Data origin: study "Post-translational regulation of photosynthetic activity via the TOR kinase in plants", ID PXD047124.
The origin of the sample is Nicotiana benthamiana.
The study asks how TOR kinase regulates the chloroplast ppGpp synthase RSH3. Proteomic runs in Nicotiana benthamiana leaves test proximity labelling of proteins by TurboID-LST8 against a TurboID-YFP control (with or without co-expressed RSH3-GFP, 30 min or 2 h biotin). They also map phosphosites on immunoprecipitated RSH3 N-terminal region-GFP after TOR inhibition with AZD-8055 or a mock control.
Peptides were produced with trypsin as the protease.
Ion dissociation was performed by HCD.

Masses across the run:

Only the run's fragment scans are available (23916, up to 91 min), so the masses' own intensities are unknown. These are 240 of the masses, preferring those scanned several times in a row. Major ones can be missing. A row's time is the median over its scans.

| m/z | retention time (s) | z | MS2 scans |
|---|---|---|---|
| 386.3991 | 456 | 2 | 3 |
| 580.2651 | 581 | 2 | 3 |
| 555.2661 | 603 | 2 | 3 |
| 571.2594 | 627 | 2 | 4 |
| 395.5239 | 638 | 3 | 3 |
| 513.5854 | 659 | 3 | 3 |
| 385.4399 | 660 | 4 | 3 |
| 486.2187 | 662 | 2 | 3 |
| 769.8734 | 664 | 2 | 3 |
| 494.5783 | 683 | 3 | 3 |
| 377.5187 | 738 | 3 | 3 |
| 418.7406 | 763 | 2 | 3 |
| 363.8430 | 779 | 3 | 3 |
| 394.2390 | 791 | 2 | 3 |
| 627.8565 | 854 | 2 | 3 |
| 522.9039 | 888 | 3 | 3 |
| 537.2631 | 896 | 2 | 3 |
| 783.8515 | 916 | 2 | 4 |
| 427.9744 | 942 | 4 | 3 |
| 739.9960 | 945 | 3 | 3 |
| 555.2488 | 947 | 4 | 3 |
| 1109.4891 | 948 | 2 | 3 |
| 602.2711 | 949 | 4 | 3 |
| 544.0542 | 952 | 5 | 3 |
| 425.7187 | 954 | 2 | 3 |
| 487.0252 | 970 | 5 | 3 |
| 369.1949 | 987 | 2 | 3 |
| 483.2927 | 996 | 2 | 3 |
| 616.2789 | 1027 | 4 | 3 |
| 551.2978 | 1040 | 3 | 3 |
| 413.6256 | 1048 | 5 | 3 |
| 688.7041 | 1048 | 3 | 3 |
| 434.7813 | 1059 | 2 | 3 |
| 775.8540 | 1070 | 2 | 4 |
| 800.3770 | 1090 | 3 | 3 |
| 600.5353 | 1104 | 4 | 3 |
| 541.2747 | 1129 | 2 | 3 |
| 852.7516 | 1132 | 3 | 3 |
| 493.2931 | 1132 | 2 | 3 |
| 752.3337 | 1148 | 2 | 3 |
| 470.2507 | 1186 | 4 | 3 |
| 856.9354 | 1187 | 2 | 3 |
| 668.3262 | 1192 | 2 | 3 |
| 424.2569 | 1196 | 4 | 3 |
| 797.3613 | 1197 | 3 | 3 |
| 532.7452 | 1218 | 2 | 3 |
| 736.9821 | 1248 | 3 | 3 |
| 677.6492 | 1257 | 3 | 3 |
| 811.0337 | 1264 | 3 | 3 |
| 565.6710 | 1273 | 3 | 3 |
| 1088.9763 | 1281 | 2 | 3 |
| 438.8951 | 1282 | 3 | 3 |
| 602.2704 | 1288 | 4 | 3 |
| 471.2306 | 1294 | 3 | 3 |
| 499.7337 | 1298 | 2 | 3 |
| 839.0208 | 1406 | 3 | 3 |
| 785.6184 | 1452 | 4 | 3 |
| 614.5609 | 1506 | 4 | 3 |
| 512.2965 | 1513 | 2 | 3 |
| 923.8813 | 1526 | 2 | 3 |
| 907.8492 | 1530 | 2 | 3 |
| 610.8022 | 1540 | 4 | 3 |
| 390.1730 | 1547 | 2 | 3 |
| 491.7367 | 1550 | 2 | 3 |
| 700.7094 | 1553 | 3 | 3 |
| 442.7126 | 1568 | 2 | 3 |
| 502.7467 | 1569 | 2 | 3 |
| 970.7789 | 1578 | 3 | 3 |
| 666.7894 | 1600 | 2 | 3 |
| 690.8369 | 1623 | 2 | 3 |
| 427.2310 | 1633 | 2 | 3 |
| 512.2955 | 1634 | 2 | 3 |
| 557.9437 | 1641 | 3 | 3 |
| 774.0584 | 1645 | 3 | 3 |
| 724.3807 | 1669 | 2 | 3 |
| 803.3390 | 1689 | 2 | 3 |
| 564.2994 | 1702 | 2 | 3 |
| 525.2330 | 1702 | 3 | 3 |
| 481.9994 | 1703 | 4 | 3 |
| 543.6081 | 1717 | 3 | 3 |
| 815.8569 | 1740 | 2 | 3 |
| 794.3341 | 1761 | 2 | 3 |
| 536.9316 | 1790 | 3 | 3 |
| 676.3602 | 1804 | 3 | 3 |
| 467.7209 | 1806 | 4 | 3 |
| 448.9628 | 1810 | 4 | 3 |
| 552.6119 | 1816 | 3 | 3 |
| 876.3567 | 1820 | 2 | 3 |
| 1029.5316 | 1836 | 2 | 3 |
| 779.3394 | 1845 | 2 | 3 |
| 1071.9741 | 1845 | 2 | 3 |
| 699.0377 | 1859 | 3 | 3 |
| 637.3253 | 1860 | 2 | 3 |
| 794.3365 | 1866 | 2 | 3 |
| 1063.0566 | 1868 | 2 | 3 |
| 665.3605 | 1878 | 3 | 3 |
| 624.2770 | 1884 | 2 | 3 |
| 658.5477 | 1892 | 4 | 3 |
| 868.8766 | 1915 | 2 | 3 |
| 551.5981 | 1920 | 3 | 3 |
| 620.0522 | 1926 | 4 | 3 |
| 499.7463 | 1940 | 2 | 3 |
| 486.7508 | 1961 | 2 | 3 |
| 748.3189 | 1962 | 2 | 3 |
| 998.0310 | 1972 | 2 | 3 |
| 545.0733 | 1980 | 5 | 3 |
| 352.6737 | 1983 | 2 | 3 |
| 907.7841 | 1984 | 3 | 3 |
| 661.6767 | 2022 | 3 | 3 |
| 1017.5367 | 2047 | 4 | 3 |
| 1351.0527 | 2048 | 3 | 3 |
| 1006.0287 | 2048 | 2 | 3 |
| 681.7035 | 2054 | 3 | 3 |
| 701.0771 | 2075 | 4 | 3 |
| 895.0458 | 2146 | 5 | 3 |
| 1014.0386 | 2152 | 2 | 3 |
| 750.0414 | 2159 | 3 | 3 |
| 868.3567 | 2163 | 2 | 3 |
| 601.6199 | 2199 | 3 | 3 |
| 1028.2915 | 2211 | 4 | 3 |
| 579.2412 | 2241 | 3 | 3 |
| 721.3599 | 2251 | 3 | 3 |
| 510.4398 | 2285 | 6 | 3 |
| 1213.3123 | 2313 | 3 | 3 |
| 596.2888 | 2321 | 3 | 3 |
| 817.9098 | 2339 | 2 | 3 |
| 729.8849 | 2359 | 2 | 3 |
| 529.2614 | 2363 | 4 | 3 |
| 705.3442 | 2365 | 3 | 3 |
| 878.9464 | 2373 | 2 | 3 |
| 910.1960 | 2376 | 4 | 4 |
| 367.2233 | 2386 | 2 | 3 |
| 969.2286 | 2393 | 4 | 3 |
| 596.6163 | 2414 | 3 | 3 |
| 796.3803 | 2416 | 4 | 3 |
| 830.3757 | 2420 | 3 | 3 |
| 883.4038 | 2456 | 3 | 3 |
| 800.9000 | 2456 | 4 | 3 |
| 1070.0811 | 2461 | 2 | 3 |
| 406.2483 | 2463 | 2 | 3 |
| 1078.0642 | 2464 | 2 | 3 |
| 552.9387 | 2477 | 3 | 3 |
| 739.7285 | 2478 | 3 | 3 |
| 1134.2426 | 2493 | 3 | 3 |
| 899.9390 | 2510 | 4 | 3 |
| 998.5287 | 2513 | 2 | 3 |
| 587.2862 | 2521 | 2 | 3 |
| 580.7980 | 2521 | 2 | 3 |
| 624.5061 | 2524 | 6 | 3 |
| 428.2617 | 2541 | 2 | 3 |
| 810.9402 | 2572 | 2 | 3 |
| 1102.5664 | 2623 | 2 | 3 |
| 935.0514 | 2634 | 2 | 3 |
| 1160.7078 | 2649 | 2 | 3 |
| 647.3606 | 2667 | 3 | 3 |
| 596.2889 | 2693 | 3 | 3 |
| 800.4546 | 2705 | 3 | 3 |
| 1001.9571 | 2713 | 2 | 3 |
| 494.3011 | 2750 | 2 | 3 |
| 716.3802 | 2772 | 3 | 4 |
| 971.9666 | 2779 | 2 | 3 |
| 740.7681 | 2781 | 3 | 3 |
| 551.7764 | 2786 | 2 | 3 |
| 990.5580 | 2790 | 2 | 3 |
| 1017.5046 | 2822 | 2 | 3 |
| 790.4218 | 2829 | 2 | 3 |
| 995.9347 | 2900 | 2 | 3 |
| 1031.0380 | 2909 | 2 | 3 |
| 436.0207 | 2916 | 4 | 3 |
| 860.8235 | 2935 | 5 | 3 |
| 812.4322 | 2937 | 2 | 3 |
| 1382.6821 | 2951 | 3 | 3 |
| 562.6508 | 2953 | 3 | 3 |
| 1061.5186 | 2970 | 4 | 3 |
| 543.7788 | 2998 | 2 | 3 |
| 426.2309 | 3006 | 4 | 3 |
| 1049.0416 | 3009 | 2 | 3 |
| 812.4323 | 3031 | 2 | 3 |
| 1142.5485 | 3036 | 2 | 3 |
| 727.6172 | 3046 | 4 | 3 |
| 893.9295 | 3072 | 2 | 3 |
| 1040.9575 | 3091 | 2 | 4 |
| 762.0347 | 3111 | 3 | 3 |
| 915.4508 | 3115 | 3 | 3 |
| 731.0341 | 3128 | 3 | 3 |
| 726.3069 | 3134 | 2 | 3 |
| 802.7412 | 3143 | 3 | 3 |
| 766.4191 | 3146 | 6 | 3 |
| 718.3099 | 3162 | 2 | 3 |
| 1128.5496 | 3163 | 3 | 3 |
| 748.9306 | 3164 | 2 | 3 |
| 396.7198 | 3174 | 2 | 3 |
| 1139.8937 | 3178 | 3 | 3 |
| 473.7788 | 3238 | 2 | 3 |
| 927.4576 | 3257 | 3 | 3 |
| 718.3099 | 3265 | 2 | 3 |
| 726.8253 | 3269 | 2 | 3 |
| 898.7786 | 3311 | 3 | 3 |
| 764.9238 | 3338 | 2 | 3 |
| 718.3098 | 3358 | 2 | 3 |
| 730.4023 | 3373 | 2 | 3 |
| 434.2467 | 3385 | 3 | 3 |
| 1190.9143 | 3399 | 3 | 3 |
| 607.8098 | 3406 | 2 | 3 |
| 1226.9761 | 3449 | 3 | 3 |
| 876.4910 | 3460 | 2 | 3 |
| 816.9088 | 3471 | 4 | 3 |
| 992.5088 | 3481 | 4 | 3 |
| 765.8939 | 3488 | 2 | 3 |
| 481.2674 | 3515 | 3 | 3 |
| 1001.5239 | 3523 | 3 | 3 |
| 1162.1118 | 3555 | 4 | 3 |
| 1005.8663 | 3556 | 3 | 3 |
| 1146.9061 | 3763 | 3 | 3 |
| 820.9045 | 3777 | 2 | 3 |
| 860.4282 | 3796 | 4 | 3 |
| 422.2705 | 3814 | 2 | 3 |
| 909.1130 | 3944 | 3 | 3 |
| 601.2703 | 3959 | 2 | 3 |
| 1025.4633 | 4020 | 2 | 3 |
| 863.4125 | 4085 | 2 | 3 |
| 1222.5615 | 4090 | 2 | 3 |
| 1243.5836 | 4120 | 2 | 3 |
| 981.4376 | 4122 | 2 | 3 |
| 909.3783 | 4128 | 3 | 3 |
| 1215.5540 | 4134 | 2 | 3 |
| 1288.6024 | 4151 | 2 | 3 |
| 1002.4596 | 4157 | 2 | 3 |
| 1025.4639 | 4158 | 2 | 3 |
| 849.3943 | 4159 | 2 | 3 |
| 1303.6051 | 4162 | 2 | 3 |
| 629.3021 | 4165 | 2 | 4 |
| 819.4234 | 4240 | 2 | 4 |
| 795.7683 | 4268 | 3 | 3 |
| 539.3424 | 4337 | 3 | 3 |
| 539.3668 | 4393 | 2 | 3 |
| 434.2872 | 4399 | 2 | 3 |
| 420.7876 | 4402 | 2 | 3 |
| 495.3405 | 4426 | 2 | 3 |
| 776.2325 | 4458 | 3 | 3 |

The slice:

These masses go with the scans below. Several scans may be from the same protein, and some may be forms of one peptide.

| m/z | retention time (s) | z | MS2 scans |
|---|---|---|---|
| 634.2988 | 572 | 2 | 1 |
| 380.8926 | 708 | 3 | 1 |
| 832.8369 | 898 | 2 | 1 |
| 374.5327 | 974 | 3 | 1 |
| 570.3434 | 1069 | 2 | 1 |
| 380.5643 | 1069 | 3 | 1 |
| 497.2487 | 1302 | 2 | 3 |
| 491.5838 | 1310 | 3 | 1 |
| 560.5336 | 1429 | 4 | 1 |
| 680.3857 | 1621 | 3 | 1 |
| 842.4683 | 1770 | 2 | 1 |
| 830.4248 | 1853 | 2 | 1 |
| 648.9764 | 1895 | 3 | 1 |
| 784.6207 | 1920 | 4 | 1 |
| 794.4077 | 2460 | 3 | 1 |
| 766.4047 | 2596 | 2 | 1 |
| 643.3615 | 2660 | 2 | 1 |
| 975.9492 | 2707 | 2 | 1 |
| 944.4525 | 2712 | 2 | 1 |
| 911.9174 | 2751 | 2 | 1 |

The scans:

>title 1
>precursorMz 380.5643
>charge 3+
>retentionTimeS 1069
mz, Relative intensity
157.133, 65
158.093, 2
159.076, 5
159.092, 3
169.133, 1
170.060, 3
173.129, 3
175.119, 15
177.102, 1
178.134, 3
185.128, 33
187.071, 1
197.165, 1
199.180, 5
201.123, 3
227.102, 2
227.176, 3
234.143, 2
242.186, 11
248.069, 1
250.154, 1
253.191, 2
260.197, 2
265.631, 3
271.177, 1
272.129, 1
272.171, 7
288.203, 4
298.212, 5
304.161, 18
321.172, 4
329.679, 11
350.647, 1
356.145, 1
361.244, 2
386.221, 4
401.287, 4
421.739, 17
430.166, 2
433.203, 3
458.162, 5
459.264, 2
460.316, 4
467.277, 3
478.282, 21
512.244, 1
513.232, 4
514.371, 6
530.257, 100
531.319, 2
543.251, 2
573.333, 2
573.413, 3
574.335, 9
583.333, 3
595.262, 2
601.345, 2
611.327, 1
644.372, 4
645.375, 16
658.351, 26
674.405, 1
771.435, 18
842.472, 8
Assigned peaks:
  175.119 y1
  304.161 y2
  433.203 y3
  530.257 y4
  265.631 y4++
  658.351 y5
  329.679 y5++
  771.435 y6
  386.221 y6++
  842.472 y7
  421.739 y7++
  478.282 y8++
  185.128 b2
  298.212 b3
  158.093 y1-NH3
  512.244 y4-H2O
  513.232 y4-NH3
  157.133 a2
  199.180 int. LL-CO
  227.102 int. PE
  227.176 int. LL
  242.186 int. LK
  356.145 int. PEE
Candidate peptides:
- ALLALKPEER | 0.99
Source protein: RGG repeats nuclear RNA binding protein A (RggA, Q9SQ56, Nicotiana tabacum)

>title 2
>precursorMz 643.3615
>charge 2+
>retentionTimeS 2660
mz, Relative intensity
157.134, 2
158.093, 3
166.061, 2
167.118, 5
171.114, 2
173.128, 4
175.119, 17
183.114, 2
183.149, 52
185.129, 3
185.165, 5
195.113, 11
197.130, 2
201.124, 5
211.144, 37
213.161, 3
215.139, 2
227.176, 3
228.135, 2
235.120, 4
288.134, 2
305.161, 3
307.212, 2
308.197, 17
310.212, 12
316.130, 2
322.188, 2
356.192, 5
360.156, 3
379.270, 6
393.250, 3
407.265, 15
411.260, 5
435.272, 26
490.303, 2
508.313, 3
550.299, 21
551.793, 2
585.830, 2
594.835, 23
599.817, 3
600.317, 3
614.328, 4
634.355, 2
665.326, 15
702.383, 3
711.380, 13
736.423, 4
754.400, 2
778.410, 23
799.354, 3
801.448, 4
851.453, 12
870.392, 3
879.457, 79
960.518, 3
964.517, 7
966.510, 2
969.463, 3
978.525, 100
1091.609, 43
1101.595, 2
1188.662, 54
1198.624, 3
Assigned peaks:
  175.119 y1
  322.188 y2
  435.272 y3
  550.299 y4
  665.326 y5
  778.410 y6
  879.457 y7
  978.525 y8
  1091.609 y9
  1188.662 y10
  594.835 y10++
  195.113 b2
  308.197 b3
  407.265 b4
  508.313 b5
  736.423 b7
  851.453 b8
  158.093 y1-NH3
  305.161 y2-NH3
  960.518 y8-H2O
  585.830 y10-H2O++
  490.303 b5-H2O
  167.118 a2
  379.270 a4
  634.355 precursor-H2O++
  173.128 int. VT-CO
  183.114 int. VT-H2O
  183.149 int. PI-CO
  185.165 int. IV-CO
  197.130 int. TL-H2O
  201.124 int. VT
  211.144 int. PI
  213.161 int. IV
  215.139 int. TL
  310.212 int. PIV
  411.260 int. PIVT
Candidate peptides:
- PPIVTLDDLFR | 0.99
Source protein: Uncharacterized protein LOC104222647 (LOC104222647, A0A1U7WC08, Nicotiana sylvestris)

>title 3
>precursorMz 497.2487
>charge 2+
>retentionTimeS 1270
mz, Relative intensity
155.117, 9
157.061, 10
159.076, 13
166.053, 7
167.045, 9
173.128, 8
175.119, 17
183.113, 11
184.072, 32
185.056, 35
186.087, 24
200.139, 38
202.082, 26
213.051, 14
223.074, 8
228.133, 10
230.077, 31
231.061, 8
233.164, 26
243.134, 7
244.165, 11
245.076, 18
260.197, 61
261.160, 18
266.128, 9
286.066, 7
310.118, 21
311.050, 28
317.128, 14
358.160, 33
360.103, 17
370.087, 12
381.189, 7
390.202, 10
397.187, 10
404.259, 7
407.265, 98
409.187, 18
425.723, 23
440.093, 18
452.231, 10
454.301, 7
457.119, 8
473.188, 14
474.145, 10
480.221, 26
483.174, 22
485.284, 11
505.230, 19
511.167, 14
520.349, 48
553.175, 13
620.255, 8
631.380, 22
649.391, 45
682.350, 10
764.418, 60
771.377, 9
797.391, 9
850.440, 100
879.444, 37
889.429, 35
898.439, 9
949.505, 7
Assigned peaks:
  260.197 y2
  407.265 y3
  520.349 y4
  649.391 y5
  764.418 y6
  879.444 y7
  230.077 b2
  474.145 b4
  631.380 y5-H2O
  213.051 b2-NH3
  457.119 b4-NH3
  202.082 a2
  358.160 int. DEI
  360.103 int. DDE
  390.202 int. EIF
  473.188 int. DDEI
  505.230 int. DEIF
Candidate peptides:
- NDDEIFIK | 0.99
Source protein: RGG repeats nuclear RNA binding protein A (RggA, Q9SQ56, Nicotiana tabacum)

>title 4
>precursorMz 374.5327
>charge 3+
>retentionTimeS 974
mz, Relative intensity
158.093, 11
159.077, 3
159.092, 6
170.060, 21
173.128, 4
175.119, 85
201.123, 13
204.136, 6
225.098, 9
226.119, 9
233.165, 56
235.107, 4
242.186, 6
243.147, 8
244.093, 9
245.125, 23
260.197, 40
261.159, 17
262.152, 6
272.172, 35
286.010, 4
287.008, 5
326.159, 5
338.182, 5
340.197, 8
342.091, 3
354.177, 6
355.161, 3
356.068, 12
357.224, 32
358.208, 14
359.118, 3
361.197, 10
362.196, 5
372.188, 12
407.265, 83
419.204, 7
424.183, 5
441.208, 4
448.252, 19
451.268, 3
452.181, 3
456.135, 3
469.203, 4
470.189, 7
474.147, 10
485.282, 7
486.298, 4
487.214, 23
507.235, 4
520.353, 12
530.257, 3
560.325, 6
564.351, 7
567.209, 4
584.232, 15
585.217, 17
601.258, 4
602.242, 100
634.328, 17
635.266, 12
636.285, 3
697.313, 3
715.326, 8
Relative to scan 3, this peptide measures about 128.09 Da heavier. Shared peaks include that scan's y2, y3 and y4. Shifted by that mass: that scan's b4 to 602.242 (b5 here).
Assigned peaks:
  260.197 y2
  407.265 y3
  204.136 y3++
  520.353 y4
  243.147 b2
  602.242 b5
  715.326 b6
  242.186 y2-H2O
  226.119 b2-NH3
  584.232 b5-H2O
  585.217 b5-NH3
  697.313 b6-H2O
  474.147 int. NDDE
Candidate peptides:
- KNDDEIFIK | 0.90
Source protein: RGG repeats nuclear RNA binding protein A (RggA, Q9SQ56, Nicotiana tabacum)

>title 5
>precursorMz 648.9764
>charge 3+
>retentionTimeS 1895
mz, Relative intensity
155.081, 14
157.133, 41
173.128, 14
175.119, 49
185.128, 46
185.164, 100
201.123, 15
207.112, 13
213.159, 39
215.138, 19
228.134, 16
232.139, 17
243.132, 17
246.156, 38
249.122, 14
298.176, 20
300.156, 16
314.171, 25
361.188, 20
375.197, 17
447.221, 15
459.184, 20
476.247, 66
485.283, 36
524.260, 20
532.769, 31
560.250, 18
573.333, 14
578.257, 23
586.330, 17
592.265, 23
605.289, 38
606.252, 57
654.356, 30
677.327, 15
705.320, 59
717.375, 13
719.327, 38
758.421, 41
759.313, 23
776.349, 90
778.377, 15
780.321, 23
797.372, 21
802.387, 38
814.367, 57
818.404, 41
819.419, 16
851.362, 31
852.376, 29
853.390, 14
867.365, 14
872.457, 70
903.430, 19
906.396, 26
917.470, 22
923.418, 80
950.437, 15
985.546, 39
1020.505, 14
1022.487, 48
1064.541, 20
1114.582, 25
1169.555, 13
Assigned peaks:
  175.119 y1
  246.156 y2
  375.197 y3
  476.247 y4
  605.289 y5
  719.327 y6
  776.349 y7
  578.257 y14+++
  213.159 b2
  923.418 b7
  1022.487 b8
  1169.555 b9
  759.313 y7-NH3
  906.396 y8-NH3
  185.164 a2
Candidate peptides:
- VLPYMD[Carbamidomethyl]FVFGNETEAR | 0.40
- VLPYM[Carbamidomethyl]DFVFGNETEAR | 0.20
- [Carbamidomethyl]-VLPYMDFVFGNETEAR | 0.15
- another sequence or form | 0.25
Source protein: Adenosine kinase (LOC104230519, A0A1U7X455, Nicotiana sylvestris), if the peptide is right

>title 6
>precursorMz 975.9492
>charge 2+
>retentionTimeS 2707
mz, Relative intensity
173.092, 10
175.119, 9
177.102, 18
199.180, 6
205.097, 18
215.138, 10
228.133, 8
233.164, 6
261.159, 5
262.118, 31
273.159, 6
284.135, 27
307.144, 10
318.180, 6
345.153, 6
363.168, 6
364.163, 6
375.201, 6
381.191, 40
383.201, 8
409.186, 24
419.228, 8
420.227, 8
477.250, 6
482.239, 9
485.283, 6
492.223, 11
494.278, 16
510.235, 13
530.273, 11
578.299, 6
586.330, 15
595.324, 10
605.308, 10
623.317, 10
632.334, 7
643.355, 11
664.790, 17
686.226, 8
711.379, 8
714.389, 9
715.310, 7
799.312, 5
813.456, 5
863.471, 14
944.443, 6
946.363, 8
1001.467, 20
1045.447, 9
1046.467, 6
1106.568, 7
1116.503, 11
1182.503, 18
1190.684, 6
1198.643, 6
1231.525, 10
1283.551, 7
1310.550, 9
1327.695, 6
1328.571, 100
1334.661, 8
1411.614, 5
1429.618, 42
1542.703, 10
Assigned peaks:
  284.135 y2
  383.201 y3
  530.273 y4
  643.355 y5
  944.443 y8
  1001.467 y9
  1116.503 y10
  1231.525 y11
  1328.571 y12
  664.790 y12++
  1429.618 y13
  715.310 y13++
  1542.703 y14
  205.097 b2
  262.118 b3
  409.186 b4
  623.317 b6
  1310.550 y12-H2O
  1411.614 y13-H2O
  605.308 b6-H2O
  177.102 a2
  381.191 a4
  595.324 a6
  215.138 int. IT
  233.164 int. FI-CO
  261.159 int. FI
  318.180 int. GFI
  419.228 int. GFIT
Candidate peptides:
- GFGFITPDDGGEDLFVHQ | 0.99
Source protein: Glycine-rich protein 2 (GRP-2, P27484, Nicotiana sylvestris)

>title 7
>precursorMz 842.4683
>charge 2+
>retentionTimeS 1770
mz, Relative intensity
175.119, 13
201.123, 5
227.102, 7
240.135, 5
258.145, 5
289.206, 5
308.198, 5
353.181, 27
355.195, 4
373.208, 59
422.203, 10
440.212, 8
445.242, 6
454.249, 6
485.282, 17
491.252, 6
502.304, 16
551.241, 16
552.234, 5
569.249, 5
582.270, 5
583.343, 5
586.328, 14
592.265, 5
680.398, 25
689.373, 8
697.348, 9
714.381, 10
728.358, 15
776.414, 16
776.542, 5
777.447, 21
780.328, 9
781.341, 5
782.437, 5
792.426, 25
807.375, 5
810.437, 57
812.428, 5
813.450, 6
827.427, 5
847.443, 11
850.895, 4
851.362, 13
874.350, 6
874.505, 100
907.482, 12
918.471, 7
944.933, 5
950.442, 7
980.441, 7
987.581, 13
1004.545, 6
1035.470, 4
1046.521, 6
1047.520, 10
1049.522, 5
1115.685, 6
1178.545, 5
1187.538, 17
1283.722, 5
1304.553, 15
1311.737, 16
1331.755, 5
Assigned peaks:
  373.208 y3
  583.343 y5
  680.398 y6
  777.447 y7
  874.505 y8
  987.581 y9
  1115.685 y10
  1331.755 y12
  353.181 b3
  440.212 b4
  569.249 b5
  697.348 b6
  810.437 b7
  907.482 b8
  454.249 b8++
  1004.545 b9
  1311.737 b12
  258.145 y2-H2O
  355.195 y3-H2O
  422.203 b4-H2O
  551.241 b5-H2O
  552.234 b5-NH3
  792.426 b7-H2O
  445.242 b8-H2O++
  782.437 a7
  227.102 int. PE
  308.198 int. LPP
  502.304 int. PPPPL
Candidate peptides:
- [Gln->pyro-Glu]-QLQSEKLPPPPLPEK | 0.99
Source protein: Uncharacterized protein LOC104222647 (LOC104222647, A0A1U7WC08, Nicotiana sylvestris)

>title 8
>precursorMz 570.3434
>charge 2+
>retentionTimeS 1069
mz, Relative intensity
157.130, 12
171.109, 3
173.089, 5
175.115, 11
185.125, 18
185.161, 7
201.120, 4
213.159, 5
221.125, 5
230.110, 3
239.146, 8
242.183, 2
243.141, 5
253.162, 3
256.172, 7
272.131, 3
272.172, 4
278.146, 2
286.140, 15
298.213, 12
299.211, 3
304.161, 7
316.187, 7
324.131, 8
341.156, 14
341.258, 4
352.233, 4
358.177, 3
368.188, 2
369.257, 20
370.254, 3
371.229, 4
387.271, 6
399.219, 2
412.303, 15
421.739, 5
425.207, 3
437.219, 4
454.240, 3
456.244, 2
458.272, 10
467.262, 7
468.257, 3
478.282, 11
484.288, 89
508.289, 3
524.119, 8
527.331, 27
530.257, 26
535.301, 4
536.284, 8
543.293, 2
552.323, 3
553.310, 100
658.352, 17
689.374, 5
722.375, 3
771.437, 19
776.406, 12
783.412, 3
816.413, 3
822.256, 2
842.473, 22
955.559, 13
Same neutral mass as scan 1, in a different charge state and at about the same time. The peaks in common include scan 1's b3, y2, y4, y5, y6, y7, y7++ and y8++.
Assigned peaks:
  304.161 y2
  530.257 y4
  658.352 y5
  771.437 y6
  842.473 y7
  421.739 y7++
  955.559 y8
  478.282 y8++
  298.213 b3
Candidate peptides:
- ALLALKPEER | 0.99
Source protein: RGG repeats nuclear RNA binding protein A (RggA, Q9SQ56, Nicotiana tabacum)

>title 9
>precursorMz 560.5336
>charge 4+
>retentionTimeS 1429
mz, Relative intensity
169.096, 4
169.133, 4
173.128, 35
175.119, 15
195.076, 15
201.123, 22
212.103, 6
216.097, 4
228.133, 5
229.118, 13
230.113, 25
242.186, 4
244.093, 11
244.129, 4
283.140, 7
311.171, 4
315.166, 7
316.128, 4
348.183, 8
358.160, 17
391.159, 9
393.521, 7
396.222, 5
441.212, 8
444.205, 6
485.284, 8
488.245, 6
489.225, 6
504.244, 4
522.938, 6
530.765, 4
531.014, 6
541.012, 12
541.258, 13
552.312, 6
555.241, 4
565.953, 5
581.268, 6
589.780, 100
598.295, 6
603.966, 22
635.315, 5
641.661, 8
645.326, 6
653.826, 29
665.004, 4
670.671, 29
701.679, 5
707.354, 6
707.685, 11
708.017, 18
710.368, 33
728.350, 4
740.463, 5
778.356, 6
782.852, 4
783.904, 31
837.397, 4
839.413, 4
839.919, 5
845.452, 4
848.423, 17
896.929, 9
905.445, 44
Assigned peaks:
  175.119 y1
  348.183 y5++
  441.212 y7++
  541.258 y9++
  589.780 y10++
  393.521 y10+++
  653.826 y11++
  710.368 y12++
  783.904 y13++
  522.938 y13+++
  848.423 y14++
  565.953 y14+++
  905.445 y15++
  603.966 y15+++
  641.661 y16+++
  670.671 y17+++
  230.113 b2
  581.268 y10-NH3++
  839.413 y14-H2O++
  896.929 y15-NH3++
  212.103 b2-H2O
  169.096 int. PA
  173.128 int. SI-CO
  201.123 int. SI
  216.097 int. QS
  228.133 int. IN
  242.186 int. LK
  244.093 int. NE
  315.166 int. SIN
  391.159 int. NEF
  444.205 int. SINE
  504.244 int. INEF
  839.919 y14-H2O++ isotope
Candidate peptides:
- TQSINEFLKPAEGENYSRR | 0.99
Source protein: RGG repeats nuclear RNA binding protein A (RggA, Q9SQ56, Nicotiana tabacum)

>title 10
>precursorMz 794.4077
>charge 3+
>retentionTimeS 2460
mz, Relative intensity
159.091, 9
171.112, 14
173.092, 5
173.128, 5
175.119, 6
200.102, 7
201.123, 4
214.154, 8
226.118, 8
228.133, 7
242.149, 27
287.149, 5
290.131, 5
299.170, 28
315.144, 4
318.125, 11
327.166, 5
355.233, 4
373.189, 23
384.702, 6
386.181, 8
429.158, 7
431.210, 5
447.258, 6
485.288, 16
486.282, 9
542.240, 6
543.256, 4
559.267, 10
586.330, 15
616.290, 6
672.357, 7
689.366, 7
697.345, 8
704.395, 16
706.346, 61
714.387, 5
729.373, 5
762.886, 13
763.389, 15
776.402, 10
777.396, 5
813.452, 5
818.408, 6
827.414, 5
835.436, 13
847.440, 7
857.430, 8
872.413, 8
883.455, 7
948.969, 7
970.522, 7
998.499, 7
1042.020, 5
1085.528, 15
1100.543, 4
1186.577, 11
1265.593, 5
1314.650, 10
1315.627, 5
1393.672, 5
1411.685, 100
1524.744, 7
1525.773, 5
Assigned peaks:
  447.258 y4
  704.395 y7
  835.436 y8
  998.499 y9
  1085.528 y10
  1186.577 y11
  1314.650 y13
  1411.685 y14
  706.346 y14++
  1524.744 y15
  762.886 y15++
  883.455 y17++
  948.969 y18++
  1042.020 y19++
  171.112 b2
  299.170 b3
  616.290 b5
  729.373 b6
  857.430 b7
  970.522 b8
  818.408 y8-NH3
  1393.672 y14-H2O
  697.345 y14-H2O++
  173.092 int. AT
  173.128 int. SI-CO
  200.102 int. AQ
  201.123 int. SI
  214.154 int. LQ-CO
  226.118 int. PGA
  242.149 int. LQ
  287.149 int. QW-CO
  290.131 int. WM-CO
  315.144 int. QW
  318.125 int. WM
  327.166 int. PGAT
  355.233 int. LQI
  373.189 int. MLQ
  386.181 int. AQW
  431.210 int. WML
  559.267 int. QWML
  159.091 imm. W
  763.389 y15++ isotope
Candidate peptides:
- VAQWMLQIPGATSYMGSIGKDK | 0.99
Source protein: Adenosine kinase (LOC104230519, A0A1U7X455, Nicotiana sylvestris)

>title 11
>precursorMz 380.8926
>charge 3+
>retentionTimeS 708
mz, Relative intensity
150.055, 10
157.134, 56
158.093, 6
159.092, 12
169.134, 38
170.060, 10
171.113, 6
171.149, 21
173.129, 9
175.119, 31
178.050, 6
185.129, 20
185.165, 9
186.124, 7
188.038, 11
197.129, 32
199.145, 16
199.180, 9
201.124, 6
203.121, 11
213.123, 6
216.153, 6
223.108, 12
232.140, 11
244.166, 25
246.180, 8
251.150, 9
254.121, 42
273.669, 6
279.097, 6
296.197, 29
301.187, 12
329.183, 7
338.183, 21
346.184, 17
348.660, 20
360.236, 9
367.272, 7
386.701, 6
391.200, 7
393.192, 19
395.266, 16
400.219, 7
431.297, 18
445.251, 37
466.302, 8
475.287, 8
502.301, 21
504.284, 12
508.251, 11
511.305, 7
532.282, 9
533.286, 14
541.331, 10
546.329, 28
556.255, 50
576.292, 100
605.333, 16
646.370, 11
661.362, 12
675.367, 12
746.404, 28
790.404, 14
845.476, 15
Assigned peaks:
  246.180 y2
  431.297 y4
  216.153 y4++
  546.329 y5
  273.669 y5++
  675.367 y6
  746.404 y7
  845.476 y8
  197.129 b2
  296.197 b3
  395.266 b4
  466.302 b5
  329.183 y6-H2O++
  169.134 a2
  367.272 a4
  400.219 int. DGKV
Candidate peptides:
- PVVVAEDGKVK | 0.99
Source protein: Adenosine kinase (LOC104230519, A0A1U7X455, Nicotiana sylvestris)

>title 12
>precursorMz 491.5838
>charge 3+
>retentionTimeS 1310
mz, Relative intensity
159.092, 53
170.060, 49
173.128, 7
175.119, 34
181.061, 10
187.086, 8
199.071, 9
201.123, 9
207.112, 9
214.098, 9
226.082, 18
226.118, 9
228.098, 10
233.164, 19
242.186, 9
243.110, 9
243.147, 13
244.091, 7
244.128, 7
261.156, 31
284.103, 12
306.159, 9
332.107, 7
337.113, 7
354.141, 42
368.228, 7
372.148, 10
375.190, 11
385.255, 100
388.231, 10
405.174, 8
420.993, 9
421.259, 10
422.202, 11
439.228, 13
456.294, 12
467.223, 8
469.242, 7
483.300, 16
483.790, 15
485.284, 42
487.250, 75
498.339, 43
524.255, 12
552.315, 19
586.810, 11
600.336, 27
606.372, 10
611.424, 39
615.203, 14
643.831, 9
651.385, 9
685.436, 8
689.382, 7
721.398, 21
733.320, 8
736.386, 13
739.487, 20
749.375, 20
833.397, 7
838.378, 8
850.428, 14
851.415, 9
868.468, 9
Assigned peaks:
  261.156 y2
  487.250 y4
  244.128 y4++
  600.336 y5
  421.259 y7++
  586.810 y10++
  643.831 y11++
  243.147 y2-H2O
  469.242 y4-H2O
  284.103 b2-NH3
  615.203 b5-NH3
  332.107 int. SED
  159.092 imm. W
Candidate peptides:
- WNSEDLKIPENK | 0.99
Source protein: Uncharacterized protein LOC104222647 (LOC104222647, A0A1U7WC08, Nicotiana sylvestris)

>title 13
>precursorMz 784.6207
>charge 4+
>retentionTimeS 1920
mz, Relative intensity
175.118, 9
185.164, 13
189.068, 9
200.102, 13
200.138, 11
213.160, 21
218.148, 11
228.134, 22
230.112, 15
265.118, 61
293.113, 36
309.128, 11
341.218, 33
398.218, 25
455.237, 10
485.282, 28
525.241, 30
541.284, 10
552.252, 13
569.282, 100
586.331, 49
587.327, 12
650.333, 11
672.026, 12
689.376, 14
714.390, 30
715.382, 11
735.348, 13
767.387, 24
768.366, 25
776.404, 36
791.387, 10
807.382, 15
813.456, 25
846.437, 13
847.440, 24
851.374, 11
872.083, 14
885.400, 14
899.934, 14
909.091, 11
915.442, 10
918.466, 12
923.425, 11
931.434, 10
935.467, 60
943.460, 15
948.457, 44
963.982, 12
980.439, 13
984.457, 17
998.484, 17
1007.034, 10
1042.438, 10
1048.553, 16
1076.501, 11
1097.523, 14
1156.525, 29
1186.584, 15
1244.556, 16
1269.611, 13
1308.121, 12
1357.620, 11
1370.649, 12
Assigned peaks:
  218.148 y2
  735.348 y7
  935.467 y9
  1048.553 y10
  650.333 y12++
  899.934 y16++
  963.982 y17++
  872.083 y23+++
  948.457 y25+++
  293.113 b2
  1244.556 b21++
  200.138 y2-H2O
  265.118 a2
Candidate peptides:
- YETQNESEDIKEQLENHISISSVDEAK | 0.90
Source protein: Uncharacterized protein LOC104222647 (LOC104222647, A0A1U7WC08, Nicotiana sylvestris)

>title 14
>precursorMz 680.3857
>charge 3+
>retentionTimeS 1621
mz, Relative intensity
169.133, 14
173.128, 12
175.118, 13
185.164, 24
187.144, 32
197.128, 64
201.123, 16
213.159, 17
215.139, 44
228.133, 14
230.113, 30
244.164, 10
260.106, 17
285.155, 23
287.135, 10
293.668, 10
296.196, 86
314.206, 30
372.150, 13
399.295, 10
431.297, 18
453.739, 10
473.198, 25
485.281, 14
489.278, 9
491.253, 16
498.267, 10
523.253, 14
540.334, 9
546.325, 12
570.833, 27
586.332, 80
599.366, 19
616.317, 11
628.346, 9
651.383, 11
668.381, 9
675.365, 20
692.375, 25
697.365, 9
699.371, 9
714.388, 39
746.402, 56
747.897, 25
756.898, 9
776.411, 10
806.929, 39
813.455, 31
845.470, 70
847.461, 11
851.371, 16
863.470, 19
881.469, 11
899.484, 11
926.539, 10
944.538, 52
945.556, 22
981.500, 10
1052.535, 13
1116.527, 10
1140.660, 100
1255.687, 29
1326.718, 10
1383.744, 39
Relative to scan 11, the neutral mass is about 898.48 Da heavier. Shared peaks include scan 11's y4, y5, y6, y7 and y8.
Assigned peaks:
  431.297 y4
  546.325 y5
  675.365 y6
  746.402 y7
  845.470 y8
  944.538 y9
  1140.660 y11
  570.833 y11++
  1255.687 y12
  628.346 y12++
  1326.718 y13
  1383.744 y14
  692.375 y14++
  806.929 y16++
  863.470 y17++
  215.139 b2
  314.206 b3
  899.484 b9
  747.897 y15-NH3++
  197.128 b2-H2O
  296.196 b3-H2O
  881.469 b9-H2O
  187.144 a2
  173.128 int. TV-CO
  185.164 int. VI-CO
  201.123 int. TV
  213.159 int. VI
  230.113 int. TQ
  287.135 int. TQG
  372.150 int. QGAD
Candidate peptides:
- ITVITQGADPVVVAEDGKVK | 0.99
Source protein: Adenosine kinase (LOC104230519, A0A1U7X455, Nicotiana sylvestris)

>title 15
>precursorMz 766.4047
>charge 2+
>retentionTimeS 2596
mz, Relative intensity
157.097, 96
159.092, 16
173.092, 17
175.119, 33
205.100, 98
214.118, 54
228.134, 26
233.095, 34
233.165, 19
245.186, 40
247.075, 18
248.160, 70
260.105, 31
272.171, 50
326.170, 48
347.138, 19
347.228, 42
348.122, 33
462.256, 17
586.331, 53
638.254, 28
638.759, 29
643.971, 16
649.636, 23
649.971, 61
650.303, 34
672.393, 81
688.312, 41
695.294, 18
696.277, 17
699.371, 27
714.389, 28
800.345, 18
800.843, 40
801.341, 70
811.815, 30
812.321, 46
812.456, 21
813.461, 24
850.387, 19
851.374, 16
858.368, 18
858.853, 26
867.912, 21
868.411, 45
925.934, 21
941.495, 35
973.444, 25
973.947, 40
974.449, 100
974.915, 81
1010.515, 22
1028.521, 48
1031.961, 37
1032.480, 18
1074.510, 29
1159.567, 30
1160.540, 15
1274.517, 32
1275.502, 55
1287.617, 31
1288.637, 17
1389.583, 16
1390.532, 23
Assigned peaks:
  245.186 y2
  214.118 b2
  699.371 b6
  812.456 b7
  941.495 b8
  1028.521 b9
  1159.567 b10
  1287.617 b11
  1010.515 b9-H2O
Candidate peptides:
- VNLDKELESMQLL | 0.90
Source protein: RGG repeats nuclear RNA binding protein A (RggA, Q9SQ56, Nicotiana tabacum)

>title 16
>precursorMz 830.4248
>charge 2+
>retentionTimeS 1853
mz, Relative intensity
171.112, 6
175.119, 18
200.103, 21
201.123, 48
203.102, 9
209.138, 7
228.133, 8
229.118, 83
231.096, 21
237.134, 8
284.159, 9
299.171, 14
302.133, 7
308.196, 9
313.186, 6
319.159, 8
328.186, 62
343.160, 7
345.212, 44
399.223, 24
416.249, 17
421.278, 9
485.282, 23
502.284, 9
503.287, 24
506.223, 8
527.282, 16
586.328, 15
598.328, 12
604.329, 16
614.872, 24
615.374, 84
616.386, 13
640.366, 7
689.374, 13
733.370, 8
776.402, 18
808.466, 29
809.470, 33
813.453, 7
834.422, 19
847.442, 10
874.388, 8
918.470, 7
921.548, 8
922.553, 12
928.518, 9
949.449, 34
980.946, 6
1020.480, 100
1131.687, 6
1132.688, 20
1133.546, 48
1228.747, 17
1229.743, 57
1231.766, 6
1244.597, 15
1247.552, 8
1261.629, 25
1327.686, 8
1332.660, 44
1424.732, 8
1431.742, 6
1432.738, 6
Assigned peaks:
  345.212 y3
  416.249 y4
  503.287 y5
  604.329 y6
  733.370 y7
  834.422 y8
  949.449 y9
  1020.480 y10
  1261.629 y12
  1332.660 y13
  1431.742 y14
  229.118 b2
  328.186 b3
  399.223 b4
  527.282 b5
  640.366 b6
  1244.597 b12
  201.123 a2
  171.112 int. VA
  200.103 int. AQ
  299.171 int. VAQ
  313.186 int. AQI
  1432.738 y14 isotope
Candidate peptides:
- DLVAQIADTETSAPTK | 0.99
Source protein: Uncharacterized protein LOC104222647 (LOC104222647, A0A1U7WC08, Nicotiana sylvestris)
Probable co-eluting peptide: TEAQPPILPLPPQTR, 2+, precursor 829.47. Ions: y1 175.119, b2 231.096, b3 302.133, y5 598.328, y7 808.466, y8 921.548, y10 1131.687, y11 1228.747

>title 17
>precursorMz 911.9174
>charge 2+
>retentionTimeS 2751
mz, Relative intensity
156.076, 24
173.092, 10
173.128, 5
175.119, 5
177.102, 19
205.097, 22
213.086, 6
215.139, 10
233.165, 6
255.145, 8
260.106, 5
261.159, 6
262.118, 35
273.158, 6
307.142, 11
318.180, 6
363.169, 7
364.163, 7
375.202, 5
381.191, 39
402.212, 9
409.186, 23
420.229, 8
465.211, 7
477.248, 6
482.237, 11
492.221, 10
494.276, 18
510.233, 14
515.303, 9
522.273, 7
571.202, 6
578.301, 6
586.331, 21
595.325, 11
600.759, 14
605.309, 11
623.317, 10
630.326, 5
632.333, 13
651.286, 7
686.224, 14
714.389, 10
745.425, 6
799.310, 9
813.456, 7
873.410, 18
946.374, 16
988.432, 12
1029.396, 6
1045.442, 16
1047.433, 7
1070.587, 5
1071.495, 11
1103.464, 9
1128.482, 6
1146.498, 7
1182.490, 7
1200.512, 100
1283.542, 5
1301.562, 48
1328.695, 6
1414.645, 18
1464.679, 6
Relative to scan 6, this peptide measures about 128.06 Da lighter. Shared peaks include scan 6's b2, b3, b4 and b6. Moved by the same mass: scan 6's y2 to 156.076 (y1 here), y3 to 255.145 (y2 here), y4 to 402.212 (y3 here), y9 to 873.410 (y8 here), y10 to 988.432 (y9 here).
Assigned peaks:
  156.076 y1
  255.145 y2
  402.212 y3
  630.326 y5
  873.410 y8
  988.432 y9
  1103.464 y10
  1200.512 y11
  600.759 y11++
  1301.562 y12
  651.286 y12++
  1414.645 y13
  205.097 b2
  262.118 b3
  409.186 b4
  522.273 b5
  623.317 b6
  1283.542 y12-H2O
  605.309 b6-H2O
  177.102 a2
  381.191 a4
  494.276 a5
  595.325 a6
  213.086 int. PD
  215.139 int. IT
  233.165 int. FI-CO
  261.159 int. FI
  318.180 int. GFI
  571.202 int. PDDGGE
Candidate peptides:
- GFGFITPDDGGEDLFVH | 0.99
Source protein: Glycine-rich protein 2 (GRP-2, P27484, Nicotiana sylvestris)

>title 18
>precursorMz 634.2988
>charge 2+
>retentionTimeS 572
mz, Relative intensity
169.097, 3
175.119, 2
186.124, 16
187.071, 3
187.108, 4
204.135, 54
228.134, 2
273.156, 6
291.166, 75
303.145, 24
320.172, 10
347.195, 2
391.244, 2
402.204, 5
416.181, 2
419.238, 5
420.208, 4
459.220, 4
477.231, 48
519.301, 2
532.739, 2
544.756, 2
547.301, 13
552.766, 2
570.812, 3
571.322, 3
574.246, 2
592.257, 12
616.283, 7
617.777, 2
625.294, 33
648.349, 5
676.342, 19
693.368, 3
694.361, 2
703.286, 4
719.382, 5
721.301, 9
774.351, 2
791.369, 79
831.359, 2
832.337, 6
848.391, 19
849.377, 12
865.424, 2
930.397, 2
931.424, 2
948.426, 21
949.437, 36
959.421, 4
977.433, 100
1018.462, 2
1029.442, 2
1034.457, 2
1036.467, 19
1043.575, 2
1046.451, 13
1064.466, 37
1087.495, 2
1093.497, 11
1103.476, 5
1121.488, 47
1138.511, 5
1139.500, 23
Assigned peaks:
  204.135 y2
  291.166 y3
  420.208 y4
  477.231 y5
  592.257 y6
  721.301 y7
  948.426 y9
  552.766 y10++
  320.172 b2
  419.238 b3
  547.301 b4
  676.342 b5
  791.369 b6
  848.391 b7
  977.433 b8
  1064.466 b9
  532.739 b9++
  1121.488 b10
  186.124 y2-H2O
  187.108 y2-NH3
  273.156 y3-H2O
  459.220 y5-H2O
  574.246 y6-H2O
  703.286 y7-H2O
  832.337 y8-NH3
  1087.495 y10-NH3
  303.145 b2-NH3
  831.359 b7-NH3
  416.181 b7-NH3++
  959.421 b8-H2O
  1046.451 b9-H2O
  1103.476 b10-H2O
  391.244 a3
  519.301 a4
  648.349 a5
  949.437 a8
  1036.467 a9
  1093.497 a10
  625.294 precursor-H2O++
  187.071 int. GE
  228.134 int. VQ
Candidate peptides:
- YRVQEDGESGK | 0.99
Source protein: RGG repeats nuclear RNA binding protein A (RggA, Q9SQ56, Nicotiana tabacum)

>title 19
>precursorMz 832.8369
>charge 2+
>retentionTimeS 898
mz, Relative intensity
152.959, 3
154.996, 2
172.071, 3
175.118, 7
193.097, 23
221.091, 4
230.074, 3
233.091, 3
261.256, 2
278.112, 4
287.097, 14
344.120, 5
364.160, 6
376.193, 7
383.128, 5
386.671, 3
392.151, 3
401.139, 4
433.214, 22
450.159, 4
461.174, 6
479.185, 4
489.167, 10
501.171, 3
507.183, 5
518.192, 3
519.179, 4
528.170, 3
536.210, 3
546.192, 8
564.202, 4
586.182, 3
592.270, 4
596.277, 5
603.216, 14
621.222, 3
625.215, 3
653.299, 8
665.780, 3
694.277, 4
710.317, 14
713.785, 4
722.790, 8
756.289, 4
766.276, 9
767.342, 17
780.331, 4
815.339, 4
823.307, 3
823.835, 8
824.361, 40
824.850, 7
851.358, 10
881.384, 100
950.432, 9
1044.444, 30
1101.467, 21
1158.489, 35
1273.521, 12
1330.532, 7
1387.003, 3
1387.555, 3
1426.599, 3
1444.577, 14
Assigned peaks:
  175.118 y1
  376.193 y4
  433.214 y5
  596.277 y6
  653.299 y7
  710.317 y8
  767.342 y9
  824.361 y10
  881.384 y11
  1044.444 y12
  1101.467 y13
  1158.489 y14
  1273.521 y15
  1330.532 y16
  1387.555 y17
  694.277 y17++
  1444.577 y18
  722.790 y18++
  221.091 b2
  278.112 b3
  392.151 b5
  507.183 b6
  564.202 b7
  621.222 b8
  713.785 y18-H2O++
  489.167 b6-H2O
  546.192 b7-H2O
  603.216 b8-H2O
  766.276 b9-H2O
  823.307 b10-H2O
  193.097 a2
  364.160 a5
  479.185 a6
  536.210 a7
  823.835 precursor-H2O++
  172.071 int. GGG
  287.097 int. GGGD
Candidate peptides:
- GYGGGDGGYGGGGGYGGGSR | 0.99
Source protein: Glycine-rich protein 2 (GRP-2, P27484, Nicotiana sylvestris)

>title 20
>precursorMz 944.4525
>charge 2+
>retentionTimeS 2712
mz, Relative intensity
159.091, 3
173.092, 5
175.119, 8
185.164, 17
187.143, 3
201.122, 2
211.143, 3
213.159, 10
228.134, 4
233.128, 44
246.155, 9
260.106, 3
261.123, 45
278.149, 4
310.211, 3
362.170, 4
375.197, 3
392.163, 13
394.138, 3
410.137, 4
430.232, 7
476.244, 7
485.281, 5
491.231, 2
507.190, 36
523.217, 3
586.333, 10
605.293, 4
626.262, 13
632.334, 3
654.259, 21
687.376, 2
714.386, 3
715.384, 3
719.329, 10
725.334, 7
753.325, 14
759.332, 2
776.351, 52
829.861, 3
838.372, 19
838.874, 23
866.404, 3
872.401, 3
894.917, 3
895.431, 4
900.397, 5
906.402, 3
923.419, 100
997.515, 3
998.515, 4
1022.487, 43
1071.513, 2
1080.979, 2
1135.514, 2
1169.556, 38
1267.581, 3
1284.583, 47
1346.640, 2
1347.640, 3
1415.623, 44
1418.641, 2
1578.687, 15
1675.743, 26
Assigned peaks:
  175.119 y1
  246.155 y2
  375.197 y3
  476.244 y4
  605.293 y5
  776.351 y7
  923.419 y8
  1022.487 y9
  1284.583 y11
  1415.623 y12
  1578.687 y13
  1675.743 y14
  838.372 y14++
  894.917 y15++
  213.159 b2
  310.211 b3
  866.404 b7
  1169.556 b10
  759.332 y7-NH3
  829.861 y14-NH3++
  185.164 a2
  211.143 int. LP
  233.128 int. PY-CO
  261.123 int. PY
  362.170 int. DFV
  392.163 int. PYM
  410.137 int. YMD
  507.190 int. PYMD
  654.259 int. PYMDF
  753.325 int. PYMDFV
  838.874 y14++ isotope
Candidate peptides:
- VLPYMDFVFGNETEAR | 0.99
Source protein: Adenosine kinase (LOC104230519, A0A1U7X455, Nicotiana sylvestris)

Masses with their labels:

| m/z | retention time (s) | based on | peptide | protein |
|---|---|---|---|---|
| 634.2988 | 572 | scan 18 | YRVQEDGESGK | RggA |
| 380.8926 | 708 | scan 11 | PVVVAEDGKVK | Adenosine kinase (A0A1U7X455) |
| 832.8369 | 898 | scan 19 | GYGGGDGGYGGGGGYGGGSR | GRP-2 |
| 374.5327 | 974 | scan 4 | KNDDEIFIK | RggA |
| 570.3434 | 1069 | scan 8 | ALLALKPEER | RggA |
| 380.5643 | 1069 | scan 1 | ALLALKPEER | RggA |
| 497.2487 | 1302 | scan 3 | NDDEIFIK | RggA |
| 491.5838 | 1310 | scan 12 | WNSEDLKIPENK | Uncharacterized protein LOC104222647 (A0A1U7WC08) |
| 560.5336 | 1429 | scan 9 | TQSINEFLKPAEGENYSRR | RggA |
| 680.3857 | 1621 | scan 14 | ITVITQGADPVVVAEDGKVK | Adenosine kinase (A0A1U7X455) |
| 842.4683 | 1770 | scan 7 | [Gln->pyro-Glu]-QLQSEKLPPPPLPEK | Uncharacterized protein LOC104222647 (A0A1U7WC08) |
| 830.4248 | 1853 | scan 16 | DLVAQIADTETSAPTK | Uncharacterized protein LOC104222647 (A0A1U7WC08) |
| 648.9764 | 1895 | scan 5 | VLPYMD[Carbamidomethyl]FVFGNETEAR (only a guess) | Adenosine kinase (A0A1U7X455), if the peptide is right |
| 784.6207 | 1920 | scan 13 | YETQNESEDIKEQLENHISISSVDEAK | Uncharacterized protein LOC104222647 (A0A1U7WC08) |
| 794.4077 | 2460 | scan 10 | VAQWMLQIPGATSYMGSIGKDK | Adenosine kinase (A0A1U7X455) |
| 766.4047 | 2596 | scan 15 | VNLDKELESMQLL | RggA |
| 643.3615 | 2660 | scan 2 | PPIVTLDDLFR | Uncharacterized protein LOC104222647 (A0A1U7WC08) |
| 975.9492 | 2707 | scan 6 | GFGFITPDDGGEDLFVHQ | GRP-2 |
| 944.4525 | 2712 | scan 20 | VLPYMDFVFGNETEAR | Adenosine kinase (A0A1U7X455) |
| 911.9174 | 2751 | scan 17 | GFGFITPDDGGEDLFVH | GRP-2 |

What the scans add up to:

- Scans 1, 3, 4, 8, 9, 15 and 18: 6 peptides of RGG repeats nuclear RNA binding protein A (RggA, Q9SQ56, Nicotiana tabacum). These scans cover residues 44-54, 187-196, 198-210, 214-222 and 240-258 of its 299 residues.
- Scans 2, 7, 12, 13 and 16: 5 peptides of Uncharacterized protein LOC104222647 (LOC104222647, A0A1U7WC08, Nicotiana sylvestris). These scans cover residues 133-148, 335-361, 571-582, 751-765 and 768-778 of its 809 residues.
- Scans 6, 17 and 19: 3 peptides of Glycine-rich protein 2 (GRP-2, P27484, Nicotiana sylvestris). These scans cover residues 21-38 and 115-134 of its 214 residues.
- Scans 10, 11, 14 and 20: 4 peptides of Adenosine kinase (LOC104230519, A0A1U7X455, Nicotiana sylvestris). These scans cover residues 70-91, 208-223 and 256-275 of its 340 residues. Scan 5 may belong here too.